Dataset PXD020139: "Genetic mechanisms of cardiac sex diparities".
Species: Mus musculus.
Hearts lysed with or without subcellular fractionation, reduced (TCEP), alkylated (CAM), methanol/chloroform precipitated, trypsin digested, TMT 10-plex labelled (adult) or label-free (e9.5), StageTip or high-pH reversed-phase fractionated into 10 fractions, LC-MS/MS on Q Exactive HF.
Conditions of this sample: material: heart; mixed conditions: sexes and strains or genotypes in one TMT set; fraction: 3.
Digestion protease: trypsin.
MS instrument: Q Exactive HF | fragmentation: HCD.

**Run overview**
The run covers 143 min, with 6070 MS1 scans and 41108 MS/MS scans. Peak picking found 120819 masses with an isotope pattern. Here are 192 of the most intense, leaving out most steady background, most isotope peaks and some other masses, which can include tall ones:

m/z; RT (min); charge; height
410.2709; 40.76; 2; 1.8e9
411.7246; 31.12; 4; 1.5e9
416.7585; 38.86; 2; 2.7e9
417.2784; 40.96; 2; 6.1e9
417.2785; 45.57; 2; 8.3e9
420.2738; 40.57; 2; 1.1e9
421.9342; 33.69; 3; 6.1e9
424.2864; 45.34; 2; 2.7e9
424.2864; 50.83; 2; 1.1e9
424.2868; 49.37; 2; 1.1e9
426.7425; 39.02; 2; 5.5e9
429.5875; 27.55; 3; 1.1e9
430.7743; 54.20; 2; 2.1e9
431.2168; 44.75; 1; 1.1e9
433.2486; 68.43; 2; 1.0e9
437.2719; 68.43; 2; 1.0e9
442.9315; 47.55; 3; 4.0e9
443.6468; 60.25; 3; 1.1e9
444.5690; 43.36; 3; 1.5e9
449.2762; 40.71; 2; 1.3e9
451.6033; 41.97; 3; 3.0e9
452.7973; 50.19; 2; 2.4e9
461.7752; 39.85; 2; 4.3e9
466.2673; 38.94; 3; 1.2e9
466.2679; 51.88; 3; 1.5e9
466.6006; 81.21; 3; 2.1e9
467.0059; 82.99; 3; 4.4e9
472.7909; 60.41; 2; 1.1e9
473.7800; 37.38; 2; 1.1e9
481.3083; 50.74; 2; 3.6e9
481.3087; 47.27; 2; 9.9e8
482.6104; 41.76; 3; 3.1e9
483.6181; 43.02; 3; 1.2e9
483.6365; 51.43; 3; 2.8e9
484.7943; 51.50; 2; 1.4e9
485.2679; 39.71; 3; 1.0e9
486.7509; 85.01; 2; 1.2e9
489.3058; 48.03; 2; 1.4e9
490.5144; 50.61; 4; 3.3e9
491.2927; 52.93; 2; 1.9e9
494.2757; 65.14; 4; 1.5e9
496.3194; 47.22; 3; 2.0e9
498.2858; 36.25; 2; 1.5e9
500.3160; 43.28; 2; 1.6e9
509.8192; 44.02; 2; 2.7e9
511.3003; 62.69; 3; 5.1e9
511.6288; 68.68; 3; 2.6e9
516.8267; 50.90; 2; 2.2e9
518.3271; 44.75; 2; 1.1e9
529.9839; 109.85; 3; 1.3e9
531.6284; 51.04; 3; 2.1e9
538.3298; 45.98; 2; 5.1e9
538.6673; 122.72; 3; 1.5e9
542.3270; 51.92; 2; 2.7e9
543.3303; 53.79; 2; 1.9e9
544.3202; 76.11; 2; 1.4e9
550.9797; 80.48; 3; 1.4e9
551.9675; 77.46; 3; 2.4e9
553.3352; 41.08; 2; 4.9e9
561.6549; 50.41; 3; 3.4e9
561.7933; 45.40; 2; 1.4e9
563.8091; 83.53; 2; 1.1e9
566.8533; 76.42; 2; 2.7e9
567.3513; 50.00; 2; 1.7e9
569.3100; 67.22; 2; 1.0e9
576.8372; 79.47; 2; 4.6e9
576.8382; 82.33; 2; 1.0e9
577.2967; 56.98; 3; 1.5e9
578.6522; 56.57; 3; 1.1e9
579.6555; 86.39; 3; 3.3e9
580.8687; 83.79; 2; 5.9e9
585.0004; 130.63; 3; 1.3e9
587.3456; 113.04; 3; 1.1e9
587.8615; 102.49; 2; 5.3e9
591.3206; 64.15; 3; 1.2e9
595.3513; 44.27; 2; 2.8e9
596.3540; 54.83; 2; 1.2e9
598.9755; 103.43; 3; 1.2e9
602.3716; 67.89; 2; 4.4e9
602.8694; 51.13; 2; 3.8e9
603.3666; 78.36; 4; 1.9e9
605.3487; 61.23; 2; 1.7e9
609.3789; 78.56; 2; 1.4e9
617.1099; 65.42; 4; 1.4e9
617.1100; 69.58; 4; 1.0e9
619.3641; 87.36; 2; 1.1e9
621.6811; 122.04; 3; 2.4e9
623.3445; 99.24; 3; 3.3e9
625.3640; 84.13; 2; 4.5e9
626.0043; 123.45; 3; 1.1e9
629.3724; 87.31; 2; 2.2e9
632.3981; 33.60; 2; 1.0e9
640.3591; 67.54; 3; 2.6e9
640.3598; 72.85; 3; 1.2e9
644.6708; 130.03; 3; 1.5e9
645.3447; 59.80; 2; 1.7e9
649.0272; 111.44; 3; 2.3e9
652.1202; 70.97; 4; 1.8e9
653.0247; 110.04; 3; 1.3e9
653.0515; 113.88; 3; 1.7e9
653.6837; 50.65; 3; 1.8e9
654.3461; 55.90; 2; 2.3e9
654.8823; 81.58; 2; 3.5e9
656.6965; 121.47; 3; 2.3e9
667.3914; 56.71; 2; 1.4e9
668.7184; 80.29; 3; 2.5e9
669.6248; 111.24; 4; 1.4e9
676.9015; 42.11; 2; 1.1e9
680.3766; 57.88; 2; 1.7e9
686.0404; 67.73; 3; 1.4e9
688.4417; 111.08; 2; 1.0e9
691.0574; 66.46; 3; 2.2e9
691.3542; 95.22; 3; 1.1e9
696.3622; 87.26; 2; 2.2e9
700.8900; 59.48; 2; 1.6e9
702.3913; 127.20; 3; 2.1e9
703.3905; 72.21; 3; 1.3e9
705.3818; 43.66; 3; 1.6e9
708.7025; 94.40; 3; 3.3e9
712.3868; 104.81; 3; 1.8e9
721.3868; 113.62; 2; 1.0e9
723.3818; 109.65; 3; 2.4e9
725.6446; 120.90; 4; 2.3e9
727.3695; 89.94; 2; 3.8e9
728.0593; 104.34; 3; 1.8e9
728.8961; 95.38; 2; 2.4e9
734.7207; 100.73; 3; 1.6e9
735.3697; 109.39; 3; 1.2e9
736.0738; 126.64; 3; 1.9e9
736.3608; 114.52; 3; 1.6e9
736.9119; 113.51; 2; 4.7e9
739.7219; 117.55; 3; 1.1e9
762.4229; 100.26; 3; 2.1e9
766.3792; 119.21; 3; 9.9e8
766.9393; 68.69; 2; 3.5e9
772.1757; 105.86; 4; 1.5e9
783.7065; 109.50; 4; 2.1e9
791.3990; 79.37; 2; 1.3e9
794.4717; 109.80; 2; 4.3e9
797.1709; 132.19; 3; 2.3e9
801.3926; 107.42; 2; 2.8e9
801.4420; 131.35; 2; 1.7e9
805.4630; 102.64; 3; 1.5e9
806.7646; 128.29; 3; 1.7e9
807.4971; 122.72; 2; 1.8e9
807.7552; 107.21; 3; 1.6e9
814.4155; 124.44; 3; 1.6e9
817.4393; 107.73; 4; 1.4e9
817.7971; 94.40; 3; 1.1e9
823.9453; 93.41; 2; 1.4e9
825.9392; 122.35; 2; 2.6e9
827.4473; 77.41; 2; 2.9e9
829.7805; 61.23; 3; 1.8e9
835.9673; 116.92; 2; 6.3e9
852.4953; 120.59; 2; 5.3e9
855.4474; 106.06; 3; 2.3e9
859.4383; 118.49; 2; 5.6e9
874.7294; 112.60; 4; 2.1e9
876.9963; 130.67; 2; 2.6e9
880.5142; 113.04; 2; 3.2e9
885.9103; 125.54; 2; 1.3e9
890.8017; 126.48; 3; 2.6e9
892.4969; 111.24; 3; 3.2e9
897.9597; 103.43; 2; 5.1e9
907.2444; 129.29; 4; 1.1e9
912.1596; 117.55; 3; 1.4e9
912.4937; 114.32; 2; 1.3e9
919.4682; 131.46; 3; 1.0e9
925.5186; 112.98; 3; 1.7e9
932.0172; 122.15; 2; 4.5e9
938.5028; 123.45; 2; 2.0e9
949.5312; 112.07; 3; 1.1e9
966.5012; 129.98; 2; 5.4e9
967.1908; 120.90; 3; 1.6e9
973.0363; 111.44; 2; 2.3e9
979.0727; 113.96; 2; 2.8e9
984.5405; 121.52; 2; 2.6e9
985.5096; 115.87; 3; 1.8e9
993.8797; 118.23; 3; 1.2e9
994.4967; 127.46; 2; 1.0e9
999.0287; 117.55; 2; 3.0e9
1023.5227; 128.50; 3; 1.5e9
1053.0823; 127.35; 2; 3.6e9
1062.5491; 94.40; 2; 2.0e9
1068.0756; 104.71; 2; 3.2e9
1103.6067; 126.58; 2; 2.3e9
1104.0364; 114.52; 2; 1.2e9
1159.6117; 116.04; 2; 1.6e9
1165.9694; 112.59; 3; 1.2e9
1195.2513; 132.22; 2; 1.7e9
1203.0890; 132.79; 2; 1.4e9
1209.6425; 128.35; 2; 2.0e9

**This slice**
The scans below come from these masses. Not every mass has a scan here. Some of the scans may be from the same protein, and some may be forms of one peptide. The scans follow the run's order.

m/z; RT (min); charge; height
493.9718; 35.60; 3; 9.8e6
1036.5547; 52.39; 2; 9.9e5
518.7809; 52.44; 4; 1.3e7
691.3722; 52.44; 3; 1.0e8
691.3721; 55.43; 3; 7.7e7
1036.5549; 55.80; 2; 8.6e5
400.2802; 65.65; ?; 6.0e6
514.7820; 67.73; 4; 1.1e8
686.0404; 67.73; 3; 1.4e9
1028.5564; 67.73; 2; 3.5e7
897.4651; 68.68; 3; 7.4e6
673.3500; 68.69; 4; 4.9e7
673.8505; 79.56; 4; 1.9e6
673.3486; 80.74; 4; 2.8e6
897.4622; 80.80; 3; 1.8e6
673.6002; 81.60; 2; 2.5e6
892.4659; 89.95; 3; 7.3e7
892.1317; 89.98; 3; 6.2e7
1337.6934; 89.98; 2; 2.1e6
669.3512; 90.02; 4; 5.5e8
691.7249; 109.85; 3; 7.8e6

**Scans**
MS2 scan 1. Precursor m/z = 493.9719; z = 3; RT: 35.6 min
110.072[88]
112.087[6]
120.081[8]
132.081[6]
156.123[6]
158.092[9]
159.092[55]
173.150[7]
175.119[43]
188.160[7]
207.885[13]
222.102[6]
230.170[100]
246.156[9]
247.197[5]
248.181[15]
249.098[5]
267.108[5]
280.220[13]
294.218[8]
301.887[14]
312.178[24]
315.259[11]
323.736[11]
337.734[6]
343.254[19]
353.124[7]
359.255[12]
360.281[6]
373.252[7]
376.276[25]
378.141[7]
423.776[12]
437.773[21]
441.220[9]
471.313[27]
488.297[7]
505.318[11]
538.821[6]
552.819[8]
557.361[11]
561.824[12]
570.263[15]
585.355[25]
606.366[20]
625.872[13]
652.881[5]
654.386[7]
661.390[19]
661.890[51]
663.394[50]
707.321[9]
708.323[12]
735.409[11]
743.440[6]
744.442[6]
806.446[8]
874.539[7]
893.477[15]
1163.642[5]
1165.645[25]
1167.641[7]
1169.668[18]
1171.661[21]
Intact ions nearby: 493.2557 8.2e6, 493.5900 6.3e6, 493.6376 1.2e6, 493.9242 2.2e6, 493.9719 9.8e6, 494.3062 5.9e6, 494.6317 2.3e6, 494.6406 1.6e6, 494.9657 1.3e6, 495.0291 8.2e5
Fragment annotation: whole tag (230.170), b1++ (294.218), b2++ (337.734), b3++ (373.252), y1 (376.276), b4++ (437.773), b5++ (488.297), y2 (505.318), b6++ (552.819), y3 (606.366), y4 (735.409), y5 (806.446), b4 (874.539), y6 (893.477)
Plausible peptides:
  (+229.16)-K(+229.16)SAETEK(+229.16), high, 99%
From: Myosin-6 (Myh6, Q02566) (or a close relative)

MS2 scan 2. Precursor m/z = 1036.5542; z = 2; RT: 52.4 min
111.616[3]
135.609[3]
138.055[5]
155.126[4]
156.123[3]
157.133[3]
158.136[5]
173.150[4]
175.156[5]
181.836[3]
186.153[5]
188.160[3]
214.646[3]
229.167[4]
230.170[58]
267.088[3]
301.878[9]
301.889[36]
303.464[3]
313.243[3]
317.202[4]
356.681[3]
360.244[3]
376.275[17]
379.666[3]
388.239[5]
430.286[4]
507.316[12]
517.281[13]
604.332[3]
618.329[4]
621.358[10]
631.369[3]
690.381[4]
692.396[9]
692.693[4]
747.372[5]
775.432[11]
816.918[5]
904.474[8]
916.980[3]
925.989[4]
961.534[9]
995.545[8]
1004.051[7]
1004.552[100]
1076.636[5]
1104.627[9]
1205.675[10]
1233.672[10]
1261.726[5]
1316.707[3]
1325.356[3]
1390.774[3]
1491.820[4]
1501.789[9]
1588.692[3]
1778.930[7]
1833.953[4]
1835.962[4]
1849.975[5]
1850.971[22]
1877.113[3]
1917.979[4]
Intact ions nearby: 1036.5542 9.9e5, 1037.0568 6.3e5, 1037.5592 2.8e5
Fragment annotation: whole tag (230.170), b1 (317.202), a2 (360.244), y1 (376.275), b2 (388.239), y2 (507.316), b3 (517.281), y3-NH3 (604.332), b4 (618.329), y3 (621.358), y4 (692.396), b5 (747.372), y5-CH4SO (775.432), y6-CH4SO (904.474), precursor-CH4SO++ (1004.552), a6 (1076.636), b6 (1104.627), a7 (1205.675), b7 (1233.672), y7-CH4SO (1261.726), b8-CH4SO (1316.707), y8-CH4SO (1390.774), y9-CH4SO (1491.820), b10-CH4SO (1501.789)
Plausible peptides:
  (+229.16)-SAETEK(+229.16)EM(+15.99)ANMK(+229.16), high, 99%
From: Myosin-6 (Myh6, Q02566) (or a close relative)

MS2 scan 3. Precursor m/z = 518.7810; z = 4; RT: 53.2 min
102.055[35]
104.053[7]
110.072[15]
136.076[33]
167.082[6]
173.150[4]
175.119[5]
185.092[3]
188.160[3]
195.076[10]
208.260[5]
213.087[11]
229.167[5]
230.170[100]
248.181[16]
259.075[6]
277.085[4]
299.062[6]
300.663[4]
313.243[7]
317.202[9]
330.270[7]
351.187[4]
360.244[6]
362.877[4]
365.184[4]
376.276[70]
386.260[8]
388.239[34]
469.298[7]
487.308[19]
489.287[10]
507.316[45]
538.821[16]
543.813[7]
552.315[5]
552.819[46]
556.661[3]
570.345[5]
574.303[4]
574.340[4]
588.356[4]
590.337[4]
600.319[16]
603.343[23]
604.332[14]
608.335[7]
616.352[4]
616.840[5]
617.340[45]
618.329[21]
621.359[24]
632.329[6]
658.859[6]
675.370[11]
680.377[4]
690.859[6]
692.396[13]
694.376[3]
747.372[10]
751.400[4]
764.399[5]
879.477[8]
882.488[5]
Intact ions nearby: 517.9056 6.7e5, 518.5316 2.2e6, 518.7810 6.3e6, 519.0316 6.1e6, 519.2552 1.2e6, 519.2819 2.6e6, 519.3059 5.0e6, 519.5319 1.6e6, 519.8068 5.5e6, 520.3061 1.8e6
Same neutral mass as scan 2, in a different charge state. The peaks in common include scan 2's b1, b2, b4, b5, y1, y2, y3 and y4.
Fragment annotation: immonium E (102.055), immonium M (104.053), whole tag (230.170), int(EM(+15.99)-H2O) (259.075), int(EM(+15.99)) (277.085), b1 (317.202), a2 (360.244), y1 (376.276), b2 (388.239), int(EK(+229.16)-H2O) (469.298), int(EK(+229.16)) (487.308), a3 (489.287), y2 (507.316), b6-H2O++ (543.813), b6++ (552.819), int(TEK(+229.16)-H2O) (570.345), int(TEK(+229.16)) (588.356), a4 (590.337), b4-H2O (600.319), y3-NH3 (604.332), b7-H2O++ (608.335), int(EK(+229.16)E) (616.352), b7++ (617.340), b4 (618.329), y3 (621.359), y4-NH3 (675.370), b8++ (690.859), y4 (692.396), b5 (747.372)
Plausible peptides:
  (+229.16)-SAETEK(+229.16)EM(+15.99)ANMK(+229.16), high, 98%
From: Myosin-6 (Myh6, Q02566) (or a close relative)

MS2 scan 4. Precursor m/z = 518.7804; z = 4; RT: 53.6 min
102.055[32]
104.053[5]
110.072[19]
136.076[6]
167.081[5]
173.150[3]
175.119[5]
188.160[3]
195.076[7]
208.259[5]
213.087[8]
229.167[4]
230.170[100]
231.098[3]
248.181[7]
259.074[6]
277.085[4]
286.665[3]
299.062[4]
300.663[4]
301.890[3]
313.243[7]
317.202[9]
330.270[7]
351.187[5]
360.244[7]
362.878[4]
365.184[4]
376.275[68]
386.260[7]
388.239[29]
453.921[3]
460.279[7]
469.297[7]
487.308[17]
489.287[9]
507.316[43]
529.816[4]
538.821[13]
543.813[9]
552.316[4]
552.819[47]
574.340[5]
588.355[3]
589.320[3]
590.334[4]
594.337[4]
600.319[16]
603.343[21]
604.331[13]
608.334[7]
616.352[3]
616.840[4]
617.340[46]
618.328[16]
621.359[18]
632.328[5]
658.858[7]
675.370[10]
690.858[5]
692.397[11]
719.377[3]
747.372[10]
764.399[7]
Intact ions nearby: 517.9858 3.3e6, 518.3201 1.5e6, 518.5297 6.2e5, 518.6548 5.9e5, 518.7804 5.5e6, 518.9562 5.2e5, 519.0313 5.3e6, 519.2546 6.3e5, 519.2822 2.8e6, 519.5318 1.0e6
The same neutral mass as scan 2, at another charge. The peaks in common include scan 2's b1, b2, b4, b5, y1, y2, y3 and y4.
Fragment annotation: immonium E (102.055), immonium M (104.053), int(ET-H2O) (213.087), whole tag (230.170), int(ET) (231.098), int(EM(+15.99)-H2O) (259.074), int(EM(+15.99)) (277.085), b1 (317.202), a2 (360.244), y1 (376.275), b2 (388.239), int(EK(+229.16)-H2O) (469.297), int(EK(+229.16)) (487.308), a3 (489.287), y2 (507.316), b6-H2O++ (543.813), b6++ (552.819), int(TEK(+229.16)) (588.355), a4 (590.334), b4-H2O (600.319), y3-NH3 (604.331), b7-H2O++ (608.334), int(EK(+229.16)E) (616.352), b7++ (617.340), b4 (618.328), y3 (621.359), y4-NH3 (675.370), b8++ (690.858), y4 (692.397), y8-NH3++ (719.377), b5 (747.372)
Plausible peptides:
  (+229.16)-SAETEK(+229.16)EM(+15.99)ANMK(+229.16), high, 98%
From: Myosin-6 (Myh6, Q02566) (or a close relative)

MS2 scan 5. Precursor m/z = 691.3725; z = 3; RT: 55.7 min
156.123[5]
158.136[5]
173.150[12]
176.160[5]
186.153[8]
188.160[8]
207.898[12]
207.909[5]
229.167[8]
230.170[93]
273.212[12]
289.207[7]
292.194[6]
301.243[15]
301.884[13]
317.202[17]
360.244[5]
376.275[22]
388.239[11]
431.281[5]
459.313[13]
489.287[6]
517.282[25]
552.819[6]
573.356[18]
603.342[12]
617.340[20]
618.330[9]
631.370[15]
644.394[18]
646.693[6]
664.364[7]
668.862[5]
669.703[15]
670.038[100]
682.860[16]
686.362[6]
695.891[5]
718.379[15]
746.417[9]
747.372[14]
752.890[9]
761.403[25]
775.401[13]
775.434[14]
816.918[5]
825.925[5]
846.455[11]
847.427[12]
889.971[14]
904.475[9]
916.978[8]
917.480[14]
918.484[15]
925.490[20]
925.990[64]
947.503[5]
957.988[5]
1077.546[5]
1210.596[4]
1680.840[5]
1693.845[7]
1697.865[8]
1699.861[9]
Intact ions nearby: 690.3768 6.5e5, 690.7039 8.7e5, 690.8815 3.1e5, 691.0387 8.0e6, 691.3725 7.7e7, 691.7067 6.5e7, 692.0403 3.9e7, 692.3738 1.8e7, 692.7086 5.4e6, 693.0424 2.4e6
The same neutral mass as scan 3, in a different charge state, but 3 min later. A modification may sit on another residue here, which would move the fragments between the two sites. Recurring here: scan 3's b1, b2, b4, b5, b6++, b7++ and y1.
Fragment annotation: whole tag (230.170), a1 (289.207), b1 (317.202), a2 (360.244), y1 (376.275), b2 (388.239), y2-CH4SO (459.313), a3 (489.287), b3 (517.282), b6++ (552.819), y3-CH4SO (573.356), b7++ (617.340), b4 (618.330), y4-CH4SO (644.394), precursor-CH4SO+++ (670.038), b8++ (682.860), b9++ (718.379), b5 (747.372), b10++ (775.401), y5-CH4SO (775.434), y6-CH4SO (904.475)
Plausible peptides:
  (+229.16)-SAETEK(+229.16)EMANM(+15.99)K(+229.16), high, 99%
From: Myosin-6 (Myh6, Q02566) (or a close relative)

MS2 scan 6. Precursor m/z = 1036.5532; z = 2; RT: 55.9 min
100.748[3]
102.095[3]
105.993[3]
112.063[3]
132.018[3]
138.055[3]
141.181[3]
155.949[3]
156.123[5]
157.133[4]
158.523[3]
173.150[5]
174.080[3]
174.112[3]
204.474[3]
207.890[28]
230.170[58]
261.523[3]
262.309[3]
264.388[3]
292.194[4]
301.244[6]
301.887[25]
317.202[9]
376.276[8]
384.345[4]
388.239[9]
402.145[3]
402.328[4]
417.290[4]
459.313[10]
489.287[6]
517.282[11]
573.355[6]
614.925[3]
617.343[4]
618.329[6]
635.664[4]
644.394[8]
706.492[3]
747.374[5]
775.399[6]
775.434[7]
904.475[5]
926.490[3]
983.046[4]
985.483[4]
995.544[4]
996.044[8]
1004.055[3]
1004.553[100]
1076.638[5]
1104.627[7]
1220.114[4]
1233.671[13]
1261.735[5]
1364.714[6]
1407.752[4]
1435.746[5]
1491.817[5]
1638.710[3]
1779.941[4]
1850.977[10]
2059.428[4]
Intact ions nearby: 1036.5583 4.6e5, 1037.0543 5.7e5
The same neutral mass as scan 4, at another charge, but 2 min later. A modification may sit on another residue here, which would move the fragments between the two sites. The peaks in common include scan 4's b1, b2, b4, b5, b7++ and y1.
Fragment annotation: whole tag (230.170), b1 (317.202), y1 (376.276), b2 (388.239), y2-CH4SO (459.313), a3 (489.287), b3 (517.282), y3-CH4SO (573.355), b7++ (617.343), b4 (618.329), y4-CH4SO (644.394), b5 (747.374), b10++ (775.399), y5-CH4SO (775.434), y6-CH4SO (904.475), precursor-CH4SO++ (1004.553), a6 (1076.638), b6 (1104.627), b7 (1233.671), y7-CH4SO (1261.735), b8 (1364.714), a9 (1407.752), b9 (1435.746), y9-CH4SO (1491.817)
Plausible peptides:
  (+229.16)-SAETEK(+229.16)EMANM(+15.99)K(+229.16), high, 99%
From: Myosin-6 (Myh6, Q02566) (or a close relative)

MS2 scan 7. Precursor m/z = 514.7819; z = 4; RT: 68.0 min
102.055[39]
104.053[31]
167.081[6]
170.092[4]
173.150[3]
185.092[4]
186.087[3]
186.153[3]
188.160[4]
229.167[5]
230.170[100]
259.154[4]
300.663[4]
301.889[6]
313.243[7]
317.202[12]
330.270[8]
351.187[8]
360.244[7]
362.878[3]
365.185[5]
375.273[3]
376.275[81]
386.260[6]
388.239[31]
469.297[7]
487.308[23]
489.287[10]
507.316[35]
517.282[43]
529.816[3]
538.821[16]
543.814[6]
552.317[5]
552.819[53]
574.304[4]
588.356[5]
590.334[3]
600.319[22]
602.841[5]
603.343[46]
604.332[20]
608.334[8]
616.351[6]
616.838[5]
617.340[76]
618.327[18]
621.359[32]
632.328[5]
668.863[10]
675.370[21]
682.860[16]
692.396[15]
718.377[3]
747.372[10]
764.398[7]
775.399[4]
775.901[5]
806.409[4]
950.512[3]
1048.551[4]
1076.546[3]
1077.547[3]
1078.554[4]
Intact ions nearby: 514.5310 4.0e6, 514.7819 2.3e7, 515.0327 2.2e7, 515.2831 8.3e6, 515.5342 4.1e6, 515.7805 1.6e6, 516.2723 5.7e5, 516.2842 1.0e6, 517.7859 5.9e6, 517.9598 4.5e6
Relative to scan 6, this peptide measures about 15.99 Da lighter. Recurring here: scan 6's b1, b2, b3, b4, b5, b7++, b10++ and y1.
Fragment annotation: immonium E (102.055), immonium M (104.053), int(AN) (186.087), whole tag (230.170), b1 (317.202), a2 (360.244), y1 (376.275), b2 (388.239), int(EK(+229.16)-H2O) (469.297), int(EK(+229.16)) (487.308), a3 (489.287), y2 (507.316), b3 (517.282), b6-H2O++ (543.814), b6++ (552.819), int(TEK(+229.16)) (588.356), a4 (590.334), b4-H2O (600.319), y3-NH3 (604.332), b7-H2O++ (608.334), int(EK(+229.16)E) (616.351), b7++ (617.340), b4 (618.327), y3 (621.359), y4-NH3 (675.370), b8++ (682.860), y4 (692.396), b9++ (718.377), b5 (747.372), b10++ (775.399), b10++ 13C (775.901), y5-NH3 (806.409)
Plausible peptides:
  (+229.16)-SAETEK(+229.16)EMANMK(+229.16), high, 99%
From: Myosin-6 (Myh6, Q02566) (or a close relative)

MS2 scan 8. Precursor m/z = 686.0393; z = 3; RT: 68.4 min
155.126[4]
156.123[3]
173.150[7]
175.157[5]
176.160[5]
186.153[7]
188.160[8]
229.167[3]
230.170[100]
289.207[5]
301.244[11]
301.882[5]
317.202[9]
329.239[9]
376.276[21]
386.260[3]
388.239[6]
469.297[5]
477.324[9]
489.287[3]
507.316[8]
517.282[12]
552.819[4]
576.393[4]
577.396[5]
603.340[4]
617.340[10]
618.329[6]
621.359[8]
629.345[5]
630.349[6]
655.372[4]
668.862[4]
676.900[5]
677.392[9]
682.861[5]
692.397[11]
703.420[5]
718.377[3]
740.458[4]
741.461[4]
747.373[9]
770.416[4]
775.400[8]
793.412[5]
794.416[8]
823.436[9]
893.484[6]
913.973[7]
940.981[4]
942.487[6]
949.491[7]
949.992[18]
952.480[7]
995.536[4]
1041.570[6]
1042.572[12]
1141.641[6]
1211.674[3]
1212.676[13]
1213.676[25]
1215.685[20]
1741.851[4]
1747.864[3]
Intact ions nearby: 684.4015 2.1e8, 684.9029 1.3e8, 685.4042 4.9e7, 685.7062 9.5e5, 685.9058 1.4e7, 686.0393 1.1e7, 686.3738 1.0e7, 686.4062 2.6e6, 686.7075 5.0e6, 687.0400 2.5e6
The same neutral mass as scan 7, at another charge and at about the same time. Shared peaks include that scan's b7++, b8++, b9++, b10++, y1, y2, y3 and y4.
Fragment annotation: whole tag (230.170), a1 (289.207), b1 (317.202), y1 (376.276), b2 (388.239), a3 (489.287), y2 (507.316), b3 (517.282), b6++ (552.819), b7++ (617.340), b4 (618.329), y3 (621.359), y7++ (655.372), b8++ (682.861), y4 (692.397), b9++ (718.377), b5 (747.373), y9++ (770.416), b10++ (775.400), y5 (823.436), y6 (952.480)
Plausible peptides:
  (+229.16)-SAETEK(+229.16)EMANMK(+229.16), high, 99%
From: Myosin-6 (Myh6, Q02566) (or a close relative)

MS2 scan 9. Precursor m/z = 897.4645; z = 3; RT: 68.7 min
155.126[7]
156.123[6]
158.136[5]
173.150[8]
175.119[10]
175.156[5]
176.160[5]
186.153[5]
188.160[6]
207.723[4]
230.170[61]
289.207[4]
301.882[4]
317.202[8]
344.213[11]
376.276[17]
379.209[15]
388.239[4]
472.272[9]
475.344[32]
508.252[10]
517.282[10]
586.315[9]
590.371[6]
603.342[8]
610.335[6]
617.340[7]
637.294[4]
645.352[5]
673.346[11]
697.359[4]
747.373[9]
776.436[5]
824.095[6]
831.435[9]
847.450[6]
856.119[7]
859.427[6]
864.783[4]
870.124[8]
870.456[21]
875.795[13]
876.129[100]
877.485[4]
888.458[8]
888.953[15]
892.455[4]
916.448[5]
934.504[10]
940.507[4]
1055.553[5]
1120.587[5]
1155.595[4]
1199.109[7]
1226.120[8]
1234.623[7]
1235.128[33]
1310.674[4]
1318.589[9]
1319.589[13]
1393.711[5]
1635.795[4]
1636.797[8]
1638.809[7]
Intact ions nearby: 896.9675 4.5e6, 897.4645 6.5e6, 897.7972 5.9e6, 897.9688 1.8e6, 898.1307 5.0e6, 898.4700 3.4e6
Compared with scan 5, the neutral mass is about 618.28 Da heavier. Recurring here: that scan's b1, b2, b3, b5 and b7++.
Fragment annotation: y1 (175.119), whole tag (230.170), a1 (289.207), b1 (317.202), y3 (379.209), b2 (388.239), y4 (508.252), b3 (517.282), b7++ (617.340), y5 (637.294), b5 (747.373), precursor-CH4SO+++ (876.129), y9 (1310.674), y10-CH4SO (1393.711)
Plausible peptides:
  (+229.16)-SAETEK(+229.16)EM(+15.99)ANMK(+229.16)EEFGR, fairly high, 85%
From: Myosin-6 (Myh6, Q02566)
Likely interfering peptide: (+229.16)-NQNSWGTGEDVK(+229.16) [z=2] - y1 (376.276), b2 (472.272), y2 (475.344), b3 (586.315), y3 (590.371), b4 (673.346), y5 (776.436), b5 (859.427), y6 (877.485), b6 (916.448), y7 (934.504), y8 (1120.587), b10 (1318.589)

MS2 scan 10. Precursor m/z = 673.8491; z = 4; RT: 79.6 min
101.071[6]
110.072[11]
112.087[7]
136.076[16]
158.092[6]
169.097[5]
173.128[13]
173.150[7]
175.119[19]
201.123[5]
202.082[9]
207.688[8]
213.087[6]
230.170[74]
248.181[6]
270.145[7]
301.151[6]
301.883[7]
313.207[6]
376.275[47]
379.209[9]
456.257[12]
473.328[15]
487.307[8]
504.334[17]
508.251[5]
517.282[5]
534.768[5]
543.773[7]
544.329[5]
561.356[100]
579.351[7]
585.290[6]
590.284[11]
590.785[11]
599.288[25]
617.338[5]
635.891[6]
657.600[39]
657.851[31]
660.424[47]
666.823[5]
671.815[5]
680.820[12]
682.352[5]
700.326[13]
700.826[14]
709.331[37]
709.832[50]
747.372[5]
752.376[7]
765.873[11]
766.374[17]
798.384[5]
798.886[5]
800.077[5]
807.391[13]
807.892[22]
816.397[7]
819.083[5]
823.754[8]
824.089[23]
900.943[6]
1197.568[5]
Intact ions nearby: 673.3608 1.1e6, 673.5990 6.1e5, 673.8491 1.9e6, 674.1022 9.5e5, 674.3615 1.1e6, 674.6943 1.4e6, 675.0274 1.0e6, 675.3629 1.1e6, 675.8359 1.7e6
Fragment annotation: immonium R-NH3 (112.087), y1-NH3 (158.092), y1 (175.119), whole tag (230.170), y3 (379.209), y4 (508.251), b3 (517.282), b7++ (617.338), b5 (747.372)
Plausible peptides:
  (+229.16)-SAETEK(+229.16)EMANM(+15.99)K(+229.16)EEFGR with an M+2 precursor, very low, 30%
  (+229.16)-SAETEK(+229.16)EM(+15.99)ANMK(+229.16)EEFGR with an M+2 precursor, very low, 25%
  (+229.16)-SAETEK(+229.16)EM(+15.99)AN(+0.98)MK(+229.16)EEFGR with an M+1 precursor, very low, 5%
From: Myosin-6 (Myh6, Q02566), if the peptide is right

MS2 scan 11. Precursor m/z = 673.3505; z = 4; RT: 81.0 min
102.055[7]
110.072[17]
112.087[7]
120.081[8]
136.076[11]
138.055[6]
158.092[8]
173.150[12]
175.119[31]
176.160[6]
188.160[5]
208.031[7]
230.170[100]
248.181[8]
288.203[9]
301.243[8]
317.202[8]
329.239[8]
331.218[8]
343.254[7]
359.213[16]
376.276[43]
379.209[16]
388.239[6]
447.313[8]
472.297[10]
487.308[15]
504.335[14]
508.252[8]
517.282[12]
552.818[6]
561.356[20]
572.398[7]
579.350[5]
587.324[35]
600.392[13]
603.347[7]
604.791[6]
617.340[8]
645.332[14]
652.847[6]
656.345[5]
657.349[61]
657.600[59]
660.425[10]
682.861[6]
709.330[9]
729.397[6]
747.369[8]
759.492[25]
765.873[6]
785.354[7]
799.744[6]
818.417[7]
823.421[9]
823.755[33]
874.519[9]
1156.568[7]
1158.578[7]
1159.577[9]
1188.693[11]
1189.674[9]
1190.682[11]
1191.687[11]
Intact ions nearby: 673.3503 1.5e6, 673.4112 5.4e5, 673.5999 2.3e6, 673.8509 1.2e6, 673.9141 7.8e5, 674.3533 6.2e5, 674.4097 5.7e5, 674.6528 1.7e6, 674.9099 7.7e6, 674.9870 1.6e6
Same neutral mass as scan 9, in a different charge state, but 12 min later. A modification may sit on another residue here, which would move the fragments between the two sites. Shared peaks include scan 9's b1, b2, b3, b5, b7++, y1, y3 and y4.
Fragment annotation: immonium E (102.055), immonium R-NH3 (112.087), immonium F (120.081), y1-NH3 (158.092), y1 (175.119), whole tag (230.170), b1 (317.202), y3 (379.209), b2 (388.239), y4 (508.252), b3 (517.282), b6++ (552.818), b7++ (617.340), precursor-CH4SO++++ (657.349), precursor-CH4SO++++ 13C (657.600), b8++ (682.861), b5 (747.369)
Plausible peptides:
  (+229.16)-SAETEK(+229.16)EMANM(+15.99)K(+229.16)EEFGR, fairly high, 90%
  (+229.16)-SAETEK(+229.16)EM(+15.99)ANMK(+229.16)EEFGR, very low, 10%
The site of the modification is ambiguous.
From: Myosin-6 (Myh6, Q02566)

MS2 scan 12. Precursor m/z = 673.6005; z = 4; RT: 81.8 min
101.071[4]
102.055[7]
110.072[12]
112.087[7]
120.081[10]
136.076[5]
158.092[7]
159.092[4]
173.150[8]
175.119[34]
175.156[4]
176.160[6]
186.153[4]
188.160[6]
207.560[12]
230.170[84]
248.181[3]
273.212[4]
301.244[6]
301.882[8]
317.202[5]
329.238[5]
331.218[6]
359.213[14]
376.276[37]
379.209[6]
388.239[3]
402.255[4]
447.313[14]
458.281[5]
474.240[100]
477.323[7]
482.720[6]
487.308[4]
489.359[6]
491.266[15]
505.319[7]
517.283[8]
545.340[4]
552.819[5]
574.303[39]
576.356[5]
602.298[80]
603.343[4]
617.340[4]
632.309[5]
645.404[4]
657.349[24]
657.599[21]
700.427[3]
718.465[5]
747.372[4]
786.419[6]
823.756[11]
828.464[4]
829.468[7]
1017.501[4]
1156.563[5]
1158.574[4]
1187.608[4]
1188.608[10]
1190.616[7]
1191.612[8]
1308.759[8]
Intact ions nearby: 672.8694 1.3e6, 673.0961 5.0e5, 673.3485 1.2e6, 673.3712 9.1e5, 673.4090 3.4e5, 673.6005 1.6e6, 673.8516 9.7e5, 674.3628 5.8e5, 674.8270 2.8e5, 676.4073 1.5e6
Fragment annotation: immonium E (102.055), immonium R-NH3 (112.087), immonium F (120.081), y1-NH3 (158.092), y1 (175.119), whole tag (230.170), b1 (317.202), y3 (379.209), b2 (388.239), b3 (517.283), b6++ (552.819), b7++ (617.340), precursor-CH4SO++++ (657.349), precursor-CH4SO++++ 13C (657.599), b5 (747.372)
Plausible peptides:
  (+229.16)-SAETEK(+229.16)EMANM(+15.99)K(+229.16)EEFGR with an M+1 precursor, low, 45%
  (+229.16)-SAETEK(+229.16)EM(+15.99)ANMK(+229.16)EEFGR with an M+1 precursor, low, 40%
The site of the modification is ambiguous.
From: Myosin-6 (Myh6, Q02566)

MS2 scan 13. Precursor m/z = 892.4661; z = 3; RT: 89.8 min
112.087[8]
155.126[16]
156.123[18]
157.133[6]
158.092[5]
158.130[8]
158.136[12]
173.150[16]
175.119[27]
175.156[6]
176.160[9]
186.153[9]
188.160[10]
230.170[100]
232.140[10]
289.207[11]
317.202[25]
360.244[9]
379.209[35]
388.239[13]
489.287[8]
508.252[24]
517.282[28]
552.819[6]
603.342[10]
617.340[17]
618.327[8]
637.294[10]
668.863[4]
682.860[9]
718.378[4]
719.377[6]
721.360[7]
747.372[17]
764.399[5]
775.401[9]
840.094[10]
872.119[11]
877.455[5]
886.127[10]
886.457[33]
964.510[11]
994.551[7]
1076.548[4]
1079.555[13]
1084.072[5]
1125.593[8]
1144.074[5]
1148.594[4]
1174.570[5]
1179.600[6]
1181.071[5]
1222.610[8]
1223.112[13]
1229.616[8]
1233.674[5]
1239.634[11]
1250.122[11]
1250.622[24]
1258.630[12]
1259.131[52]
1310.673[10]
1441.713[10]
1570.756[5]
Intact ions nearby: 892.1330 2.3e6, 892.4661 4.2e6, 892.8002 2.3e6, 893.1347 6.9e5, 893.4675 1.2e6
Fragment annotation: immonium R-NH3 (112.087), y1-NH3 (158.092), y1 (175.119), whole tag (230.170), y2 (232.140), a1 (289.207), b1 (317.202), a2 (360.244), y3 (379.209), b2 (388.239), a3 (489.287), y4 (508.252), b3 (517.282), b6++ (552.819), b7++ (617.340), b4 (618.327), y5 (637.294), b8++ (682.860), b9++ (718.378), a5 (719.377), y10++ (721.360), b5 (747.372), b10++ (775.401), precursor-H2O+++ (886.127), precursor-NH3+++ (886.457), y12++ (964.510), y6 (994.551), y14++ (1079.555), b13++ (1084.072), y7 (1125.593), y15++ (1144.074), b14++ (1148.594), y16++ (1179.600), y8-NH3 (1222.610), b7 (1233.674), y8 (1239.634), y9 (1310.673), y10 (1441.713), y11 (1570.756)
Plausible peptides:
  (+229.16)-SAETEK(+229.16)EMANMK(+229.16)EEFGR with an M+1 precursor, high, 99%
From: Myosin-6 (Myh6, Q02566)

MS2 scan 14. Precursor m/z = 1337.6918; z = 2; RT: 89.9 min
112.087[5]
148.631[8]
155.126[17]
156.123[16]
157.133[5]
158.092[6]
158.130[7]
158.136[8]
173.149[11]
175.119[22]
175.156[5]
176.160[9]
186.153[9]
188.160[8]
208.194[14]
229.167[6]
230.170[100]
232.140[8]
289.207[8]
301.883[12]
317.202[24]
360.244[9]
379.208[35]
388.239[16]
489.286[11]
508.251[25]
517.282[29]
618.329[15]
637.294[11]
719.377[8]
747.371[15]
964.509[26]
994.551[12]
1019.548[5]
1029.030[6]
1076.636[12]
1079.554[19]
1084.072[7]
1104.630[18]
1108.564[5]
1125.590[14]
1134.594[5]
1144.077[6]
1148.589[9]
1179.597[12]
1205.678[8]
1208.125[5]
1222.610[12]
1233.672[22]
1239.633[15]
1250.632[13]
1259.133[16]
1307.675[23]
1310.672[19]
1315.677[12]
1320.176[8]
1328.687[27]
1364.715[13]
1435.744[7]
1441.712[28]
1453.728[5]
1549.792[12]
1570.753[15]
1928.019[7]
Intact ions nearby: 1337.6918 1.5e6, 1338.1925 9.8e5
Compared with scan 9, this peptide measures about 16.00 Da lighter. Shared peaks include that scan's b2, b3, b5, y1, y3, y4, y5 and y9.
Fragment annotation: immonium R-NH3 (112.087), y1-NH3 (158.092), y1 (175.119), whole tag (230.170), y2 (232.140), a1 (289.207), b1 (317.202), a2 (360.244), y3 (379.208), b2 (388.239), a3 (489.286), y4 (508.251), b3 (517.282), b4 (618.329), y5 (637.294), a5 (719.377), b5 (747.371), y12++ (964.509), y6 (994.551), b12++ (1019.548), y13++ (1029.030), a6 (1076.636), y14++ (1079.554), b13++ (1084.072), b6 (1104.630), y7-NH3 (1108.564), y7 (1125.590), y15++ (1144.077), b14++ (1148.589), y16++ (1179.597), a7 (1205.678), y8-NH3 (1222.610), b7 (1233.672), y8 (1239.633), b16++ (1250.632), y9 (1310.672), precursor-H2O++ (1328.687), b8 (1364.715), b9 (1435.744), y10 (1441.712), b10 (1549.792), y11 (1570.753), y12 (1928.019)
Plausible peptides:
  (+229.16)-SAETEK(+229.16)EMANMK(+229.16)EEFGR, high, 99%
From: Myosin-6 (Myh6, Q02566)

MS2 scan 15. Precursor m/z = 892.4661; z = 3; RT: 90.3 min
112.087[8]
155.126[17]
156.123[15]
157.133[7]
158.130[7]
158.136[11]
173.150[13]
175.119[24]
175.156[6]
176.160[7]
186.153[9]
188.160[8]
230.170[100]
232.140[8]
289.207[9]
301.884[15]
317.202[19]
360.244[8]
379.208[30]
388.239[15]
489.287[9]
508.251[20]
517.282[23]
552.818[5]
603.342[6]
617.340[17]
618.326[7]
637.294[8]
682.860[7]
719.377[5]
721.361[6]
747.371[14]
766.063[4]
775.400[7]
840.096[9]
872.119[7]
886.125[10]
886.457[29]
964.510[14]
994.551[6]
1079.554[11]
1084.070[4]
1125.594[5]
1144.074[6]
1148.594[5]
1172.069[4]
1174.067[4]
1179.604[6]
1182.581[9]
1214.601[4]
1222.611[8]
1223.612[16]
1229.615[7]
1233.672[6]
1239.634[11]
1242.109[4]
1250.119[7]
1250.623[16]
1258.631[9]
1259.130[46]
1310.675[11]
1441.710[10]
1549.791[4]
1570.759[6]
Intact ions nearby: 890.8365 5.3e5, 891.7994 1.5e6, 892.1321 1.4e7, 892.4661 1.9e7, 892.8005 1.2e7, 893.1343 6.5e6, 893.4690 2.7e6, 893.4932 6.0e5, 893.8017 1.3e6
Fragment annotation: immonium R-NH3 (112.087), y1 (175.119), whole tag (230.170), y2 (232.140), a1 (289.207), b1 (317.202), a2 (360.244), y3 (379.208), b2 (388.239), a3 (489.287), y4 (508.251), b3 (517.282), b6++ (552.818), b7++ (617.340), b4 (618.326), y5 (637.294), b8++ (682.860), a5 (719.377), y10++ (721.361), b5 (747.371), b10++ (775.400), precursor-H2O+++ (886.125), precursor-NH3+++ (886.457), y12++ (964.510), y6 (994.551), y14++ (1079.554), b13++ (1084.070), y7 (1125.594), y15++ (1144.074), b14++ (1148.594), y16++ (1179.604), y8-NH3 (1222.611), y8-NH3 13C (1223.612), b7 (1233.672), y8 (1239.634), y9 (1310.675), y10 (1441.710), b10 (1549.791), y11 (1570.759)
Plausible peptides:
  (+229.16)-SAETEK(+229.16)EMANMK(+229.16)EEFGR with an M+1 precursor, high, 99%
From: Myosin-6 (Myh6, Q02566)

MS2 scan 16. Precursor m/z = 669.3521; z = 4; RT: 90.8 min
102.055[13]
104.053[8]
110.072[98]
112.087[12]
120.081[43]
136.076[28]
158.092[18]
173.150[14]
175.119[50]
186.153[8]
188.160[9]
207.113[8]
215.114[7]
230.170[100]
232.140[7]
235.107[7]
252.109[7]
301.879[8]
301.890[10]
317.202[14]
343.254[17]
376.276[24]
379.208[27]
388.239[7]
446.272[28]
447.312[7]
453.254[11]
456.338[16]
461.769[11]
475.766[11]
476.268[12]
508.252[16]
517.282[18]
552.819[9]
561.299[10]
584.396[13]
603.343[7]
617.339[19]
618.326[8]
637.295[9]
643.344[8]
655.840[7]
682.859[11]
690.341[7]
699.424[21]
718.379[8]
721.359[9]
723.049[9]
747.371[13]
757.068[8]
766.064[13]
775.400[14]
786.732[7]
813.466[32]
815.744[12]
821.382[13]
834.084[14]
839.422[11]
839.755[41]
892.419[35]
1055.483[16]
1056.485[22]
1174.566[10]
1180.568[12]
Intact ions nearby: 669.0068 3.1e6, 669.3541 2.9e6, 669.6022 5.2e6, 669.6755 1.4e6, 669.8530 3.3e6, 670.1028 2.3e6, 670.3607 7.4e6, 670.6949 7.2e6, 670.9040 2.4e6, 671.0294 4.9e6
Same neutral mass as scan 14, at another charge. Recurring here: scan 14's b3, b4, b5, y1, y2, y3, y4 and y5.
Fragment annotation: immonium E (102.055), immonium M (104.053), immonium R-NH3 (112.087), immonium F (120.081), y1-NH3 (158.092), y1 (175.119), y2-NH3 (215.114), whole tag (230.170), y2 (232.140), b1 (317.202), y3 (379.208), b2 (388.239), y4 (508.252), b3 (517.282), b6++ (552.819), b7++ (617.339), b4 (618.326), y5 (637.295), y12+++ (643.344), y9++ (655.840), b8++ (682.859), b9++ (718.379), y10++ (721.359), b13+++ (723.049), b5 (747.371), b14+++ (766.064), b10++ (775.400), y16+++ (786.732)
Plausible peptides:
  (+229.16)-SAETEK(+229.16)EMANMK(+229.16)EEFGR, high, 99%
From: Myosin-6 (Myh6, Q02566)

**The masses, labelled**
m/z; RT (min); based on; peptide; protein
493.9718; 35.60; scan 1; (+229.16)-K(+229.16)SAETEK(+229.16); Myh6 (or a close relative)
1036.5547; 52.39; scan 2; (+229.16)-SAETEK(+229.16)EM(+15.99)ANMK(+229.16); Myh6 (or a close relative)
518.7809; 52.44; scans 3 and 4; (+229.16)-SAETEK(+229.16)EM(+15.99)ANMK(+229.16); Myh6 (or a close relative)
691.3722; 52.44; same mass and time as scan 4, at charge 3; (+229.16)-SAETEK(+229.16)EM(+15.99)ANMK(+229.16); Myh6 (or a close relative)
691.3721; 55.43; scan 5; (+229.16)-SAETEK(+229.16)EMANM(+15.99)K(+229.16); Myh6 (or a close relative)
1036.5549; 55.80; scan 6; (+229.16)-SAETEK(+229.16)EMANM(+15.99)K(+229.16); Myh6 (or a close relative)
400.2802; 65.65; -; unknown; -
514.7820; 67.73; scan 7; (+229.16)-SAETEK(+229.16)EMANMK(+229.16); Myh6 (or a close relative)
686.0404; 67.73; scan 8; (+229.16)-SAETEK(+229.16)EMANMK(+229.16); Myh6 (or a close relative)
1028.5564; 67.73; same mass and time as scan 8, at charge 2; (+229.16)-SAETEK(+229.16)EMANMK(+229.16); Myh6 (or a close relative)
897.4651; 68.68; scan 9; (+229.16)-SAETEK(+229.16)EM(+15.99)ANMK(+229.16)EEFGR; Myh6
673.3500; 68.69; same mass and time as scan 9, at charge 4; (+229.16)-SAETEK(+229.16)EM(+15.99)ANMK(+229.16)EEFGR; Myh6
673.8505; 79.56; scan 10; (+229.16)-SAETEK(+229.16)EMANM(+15.99)K(+229.16)EEFGR with an M+2 precursor (only a guess); Myh6, if the peptide is right
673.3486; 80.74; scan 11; (+229.16)-SAETEK(+229.16)EMANM(+15.99)K(+229.16)EEFGR (site uncertain); Myh6
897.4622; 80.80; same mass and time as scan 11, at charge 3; (+229.16)-SAETEK(+229.16)EMANM(+15.99)K(+229.16)EEFGR (site uncertain); Myh6
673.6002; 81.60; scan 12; (+229.16)-SAETEK(+229.16)EMANM(+15.99)K(+229.16)EEFGR with an M+1 precursor (site uncertain); Myh6
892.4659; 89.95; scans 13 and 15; (+229.16)-SAETEK(+229.16)EMANMK(+229.16)EEFGR with an M+1 precursor; Myh6
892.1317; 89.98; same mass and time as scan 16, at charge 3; (+229.16)-SAETEK(+229.16)EMANMK(+229.16)EEFGR; Myh6
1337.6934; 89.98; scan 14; (+229.16)-SAETEK(+229.16)EMANMK(+229.16)EEFGR; Myh6
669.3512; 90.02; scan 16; (+229.16)-SAETEK(+229.16)EMANMK(+229.16)EEFGR; Myh6
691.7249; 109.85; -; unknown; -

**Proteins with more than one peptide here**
- Scans 1, 2, 3, 4, 5, 6, 7, 8, 9, 11, 12, 13, 14, 15 and 16: 3 peptides of Myosin-6 (Myh6, Q02566). These scans cover residues 843-860 of its 1938 residues. 2 of the peptides could also come from a close relative. Scan 10 may belong here too.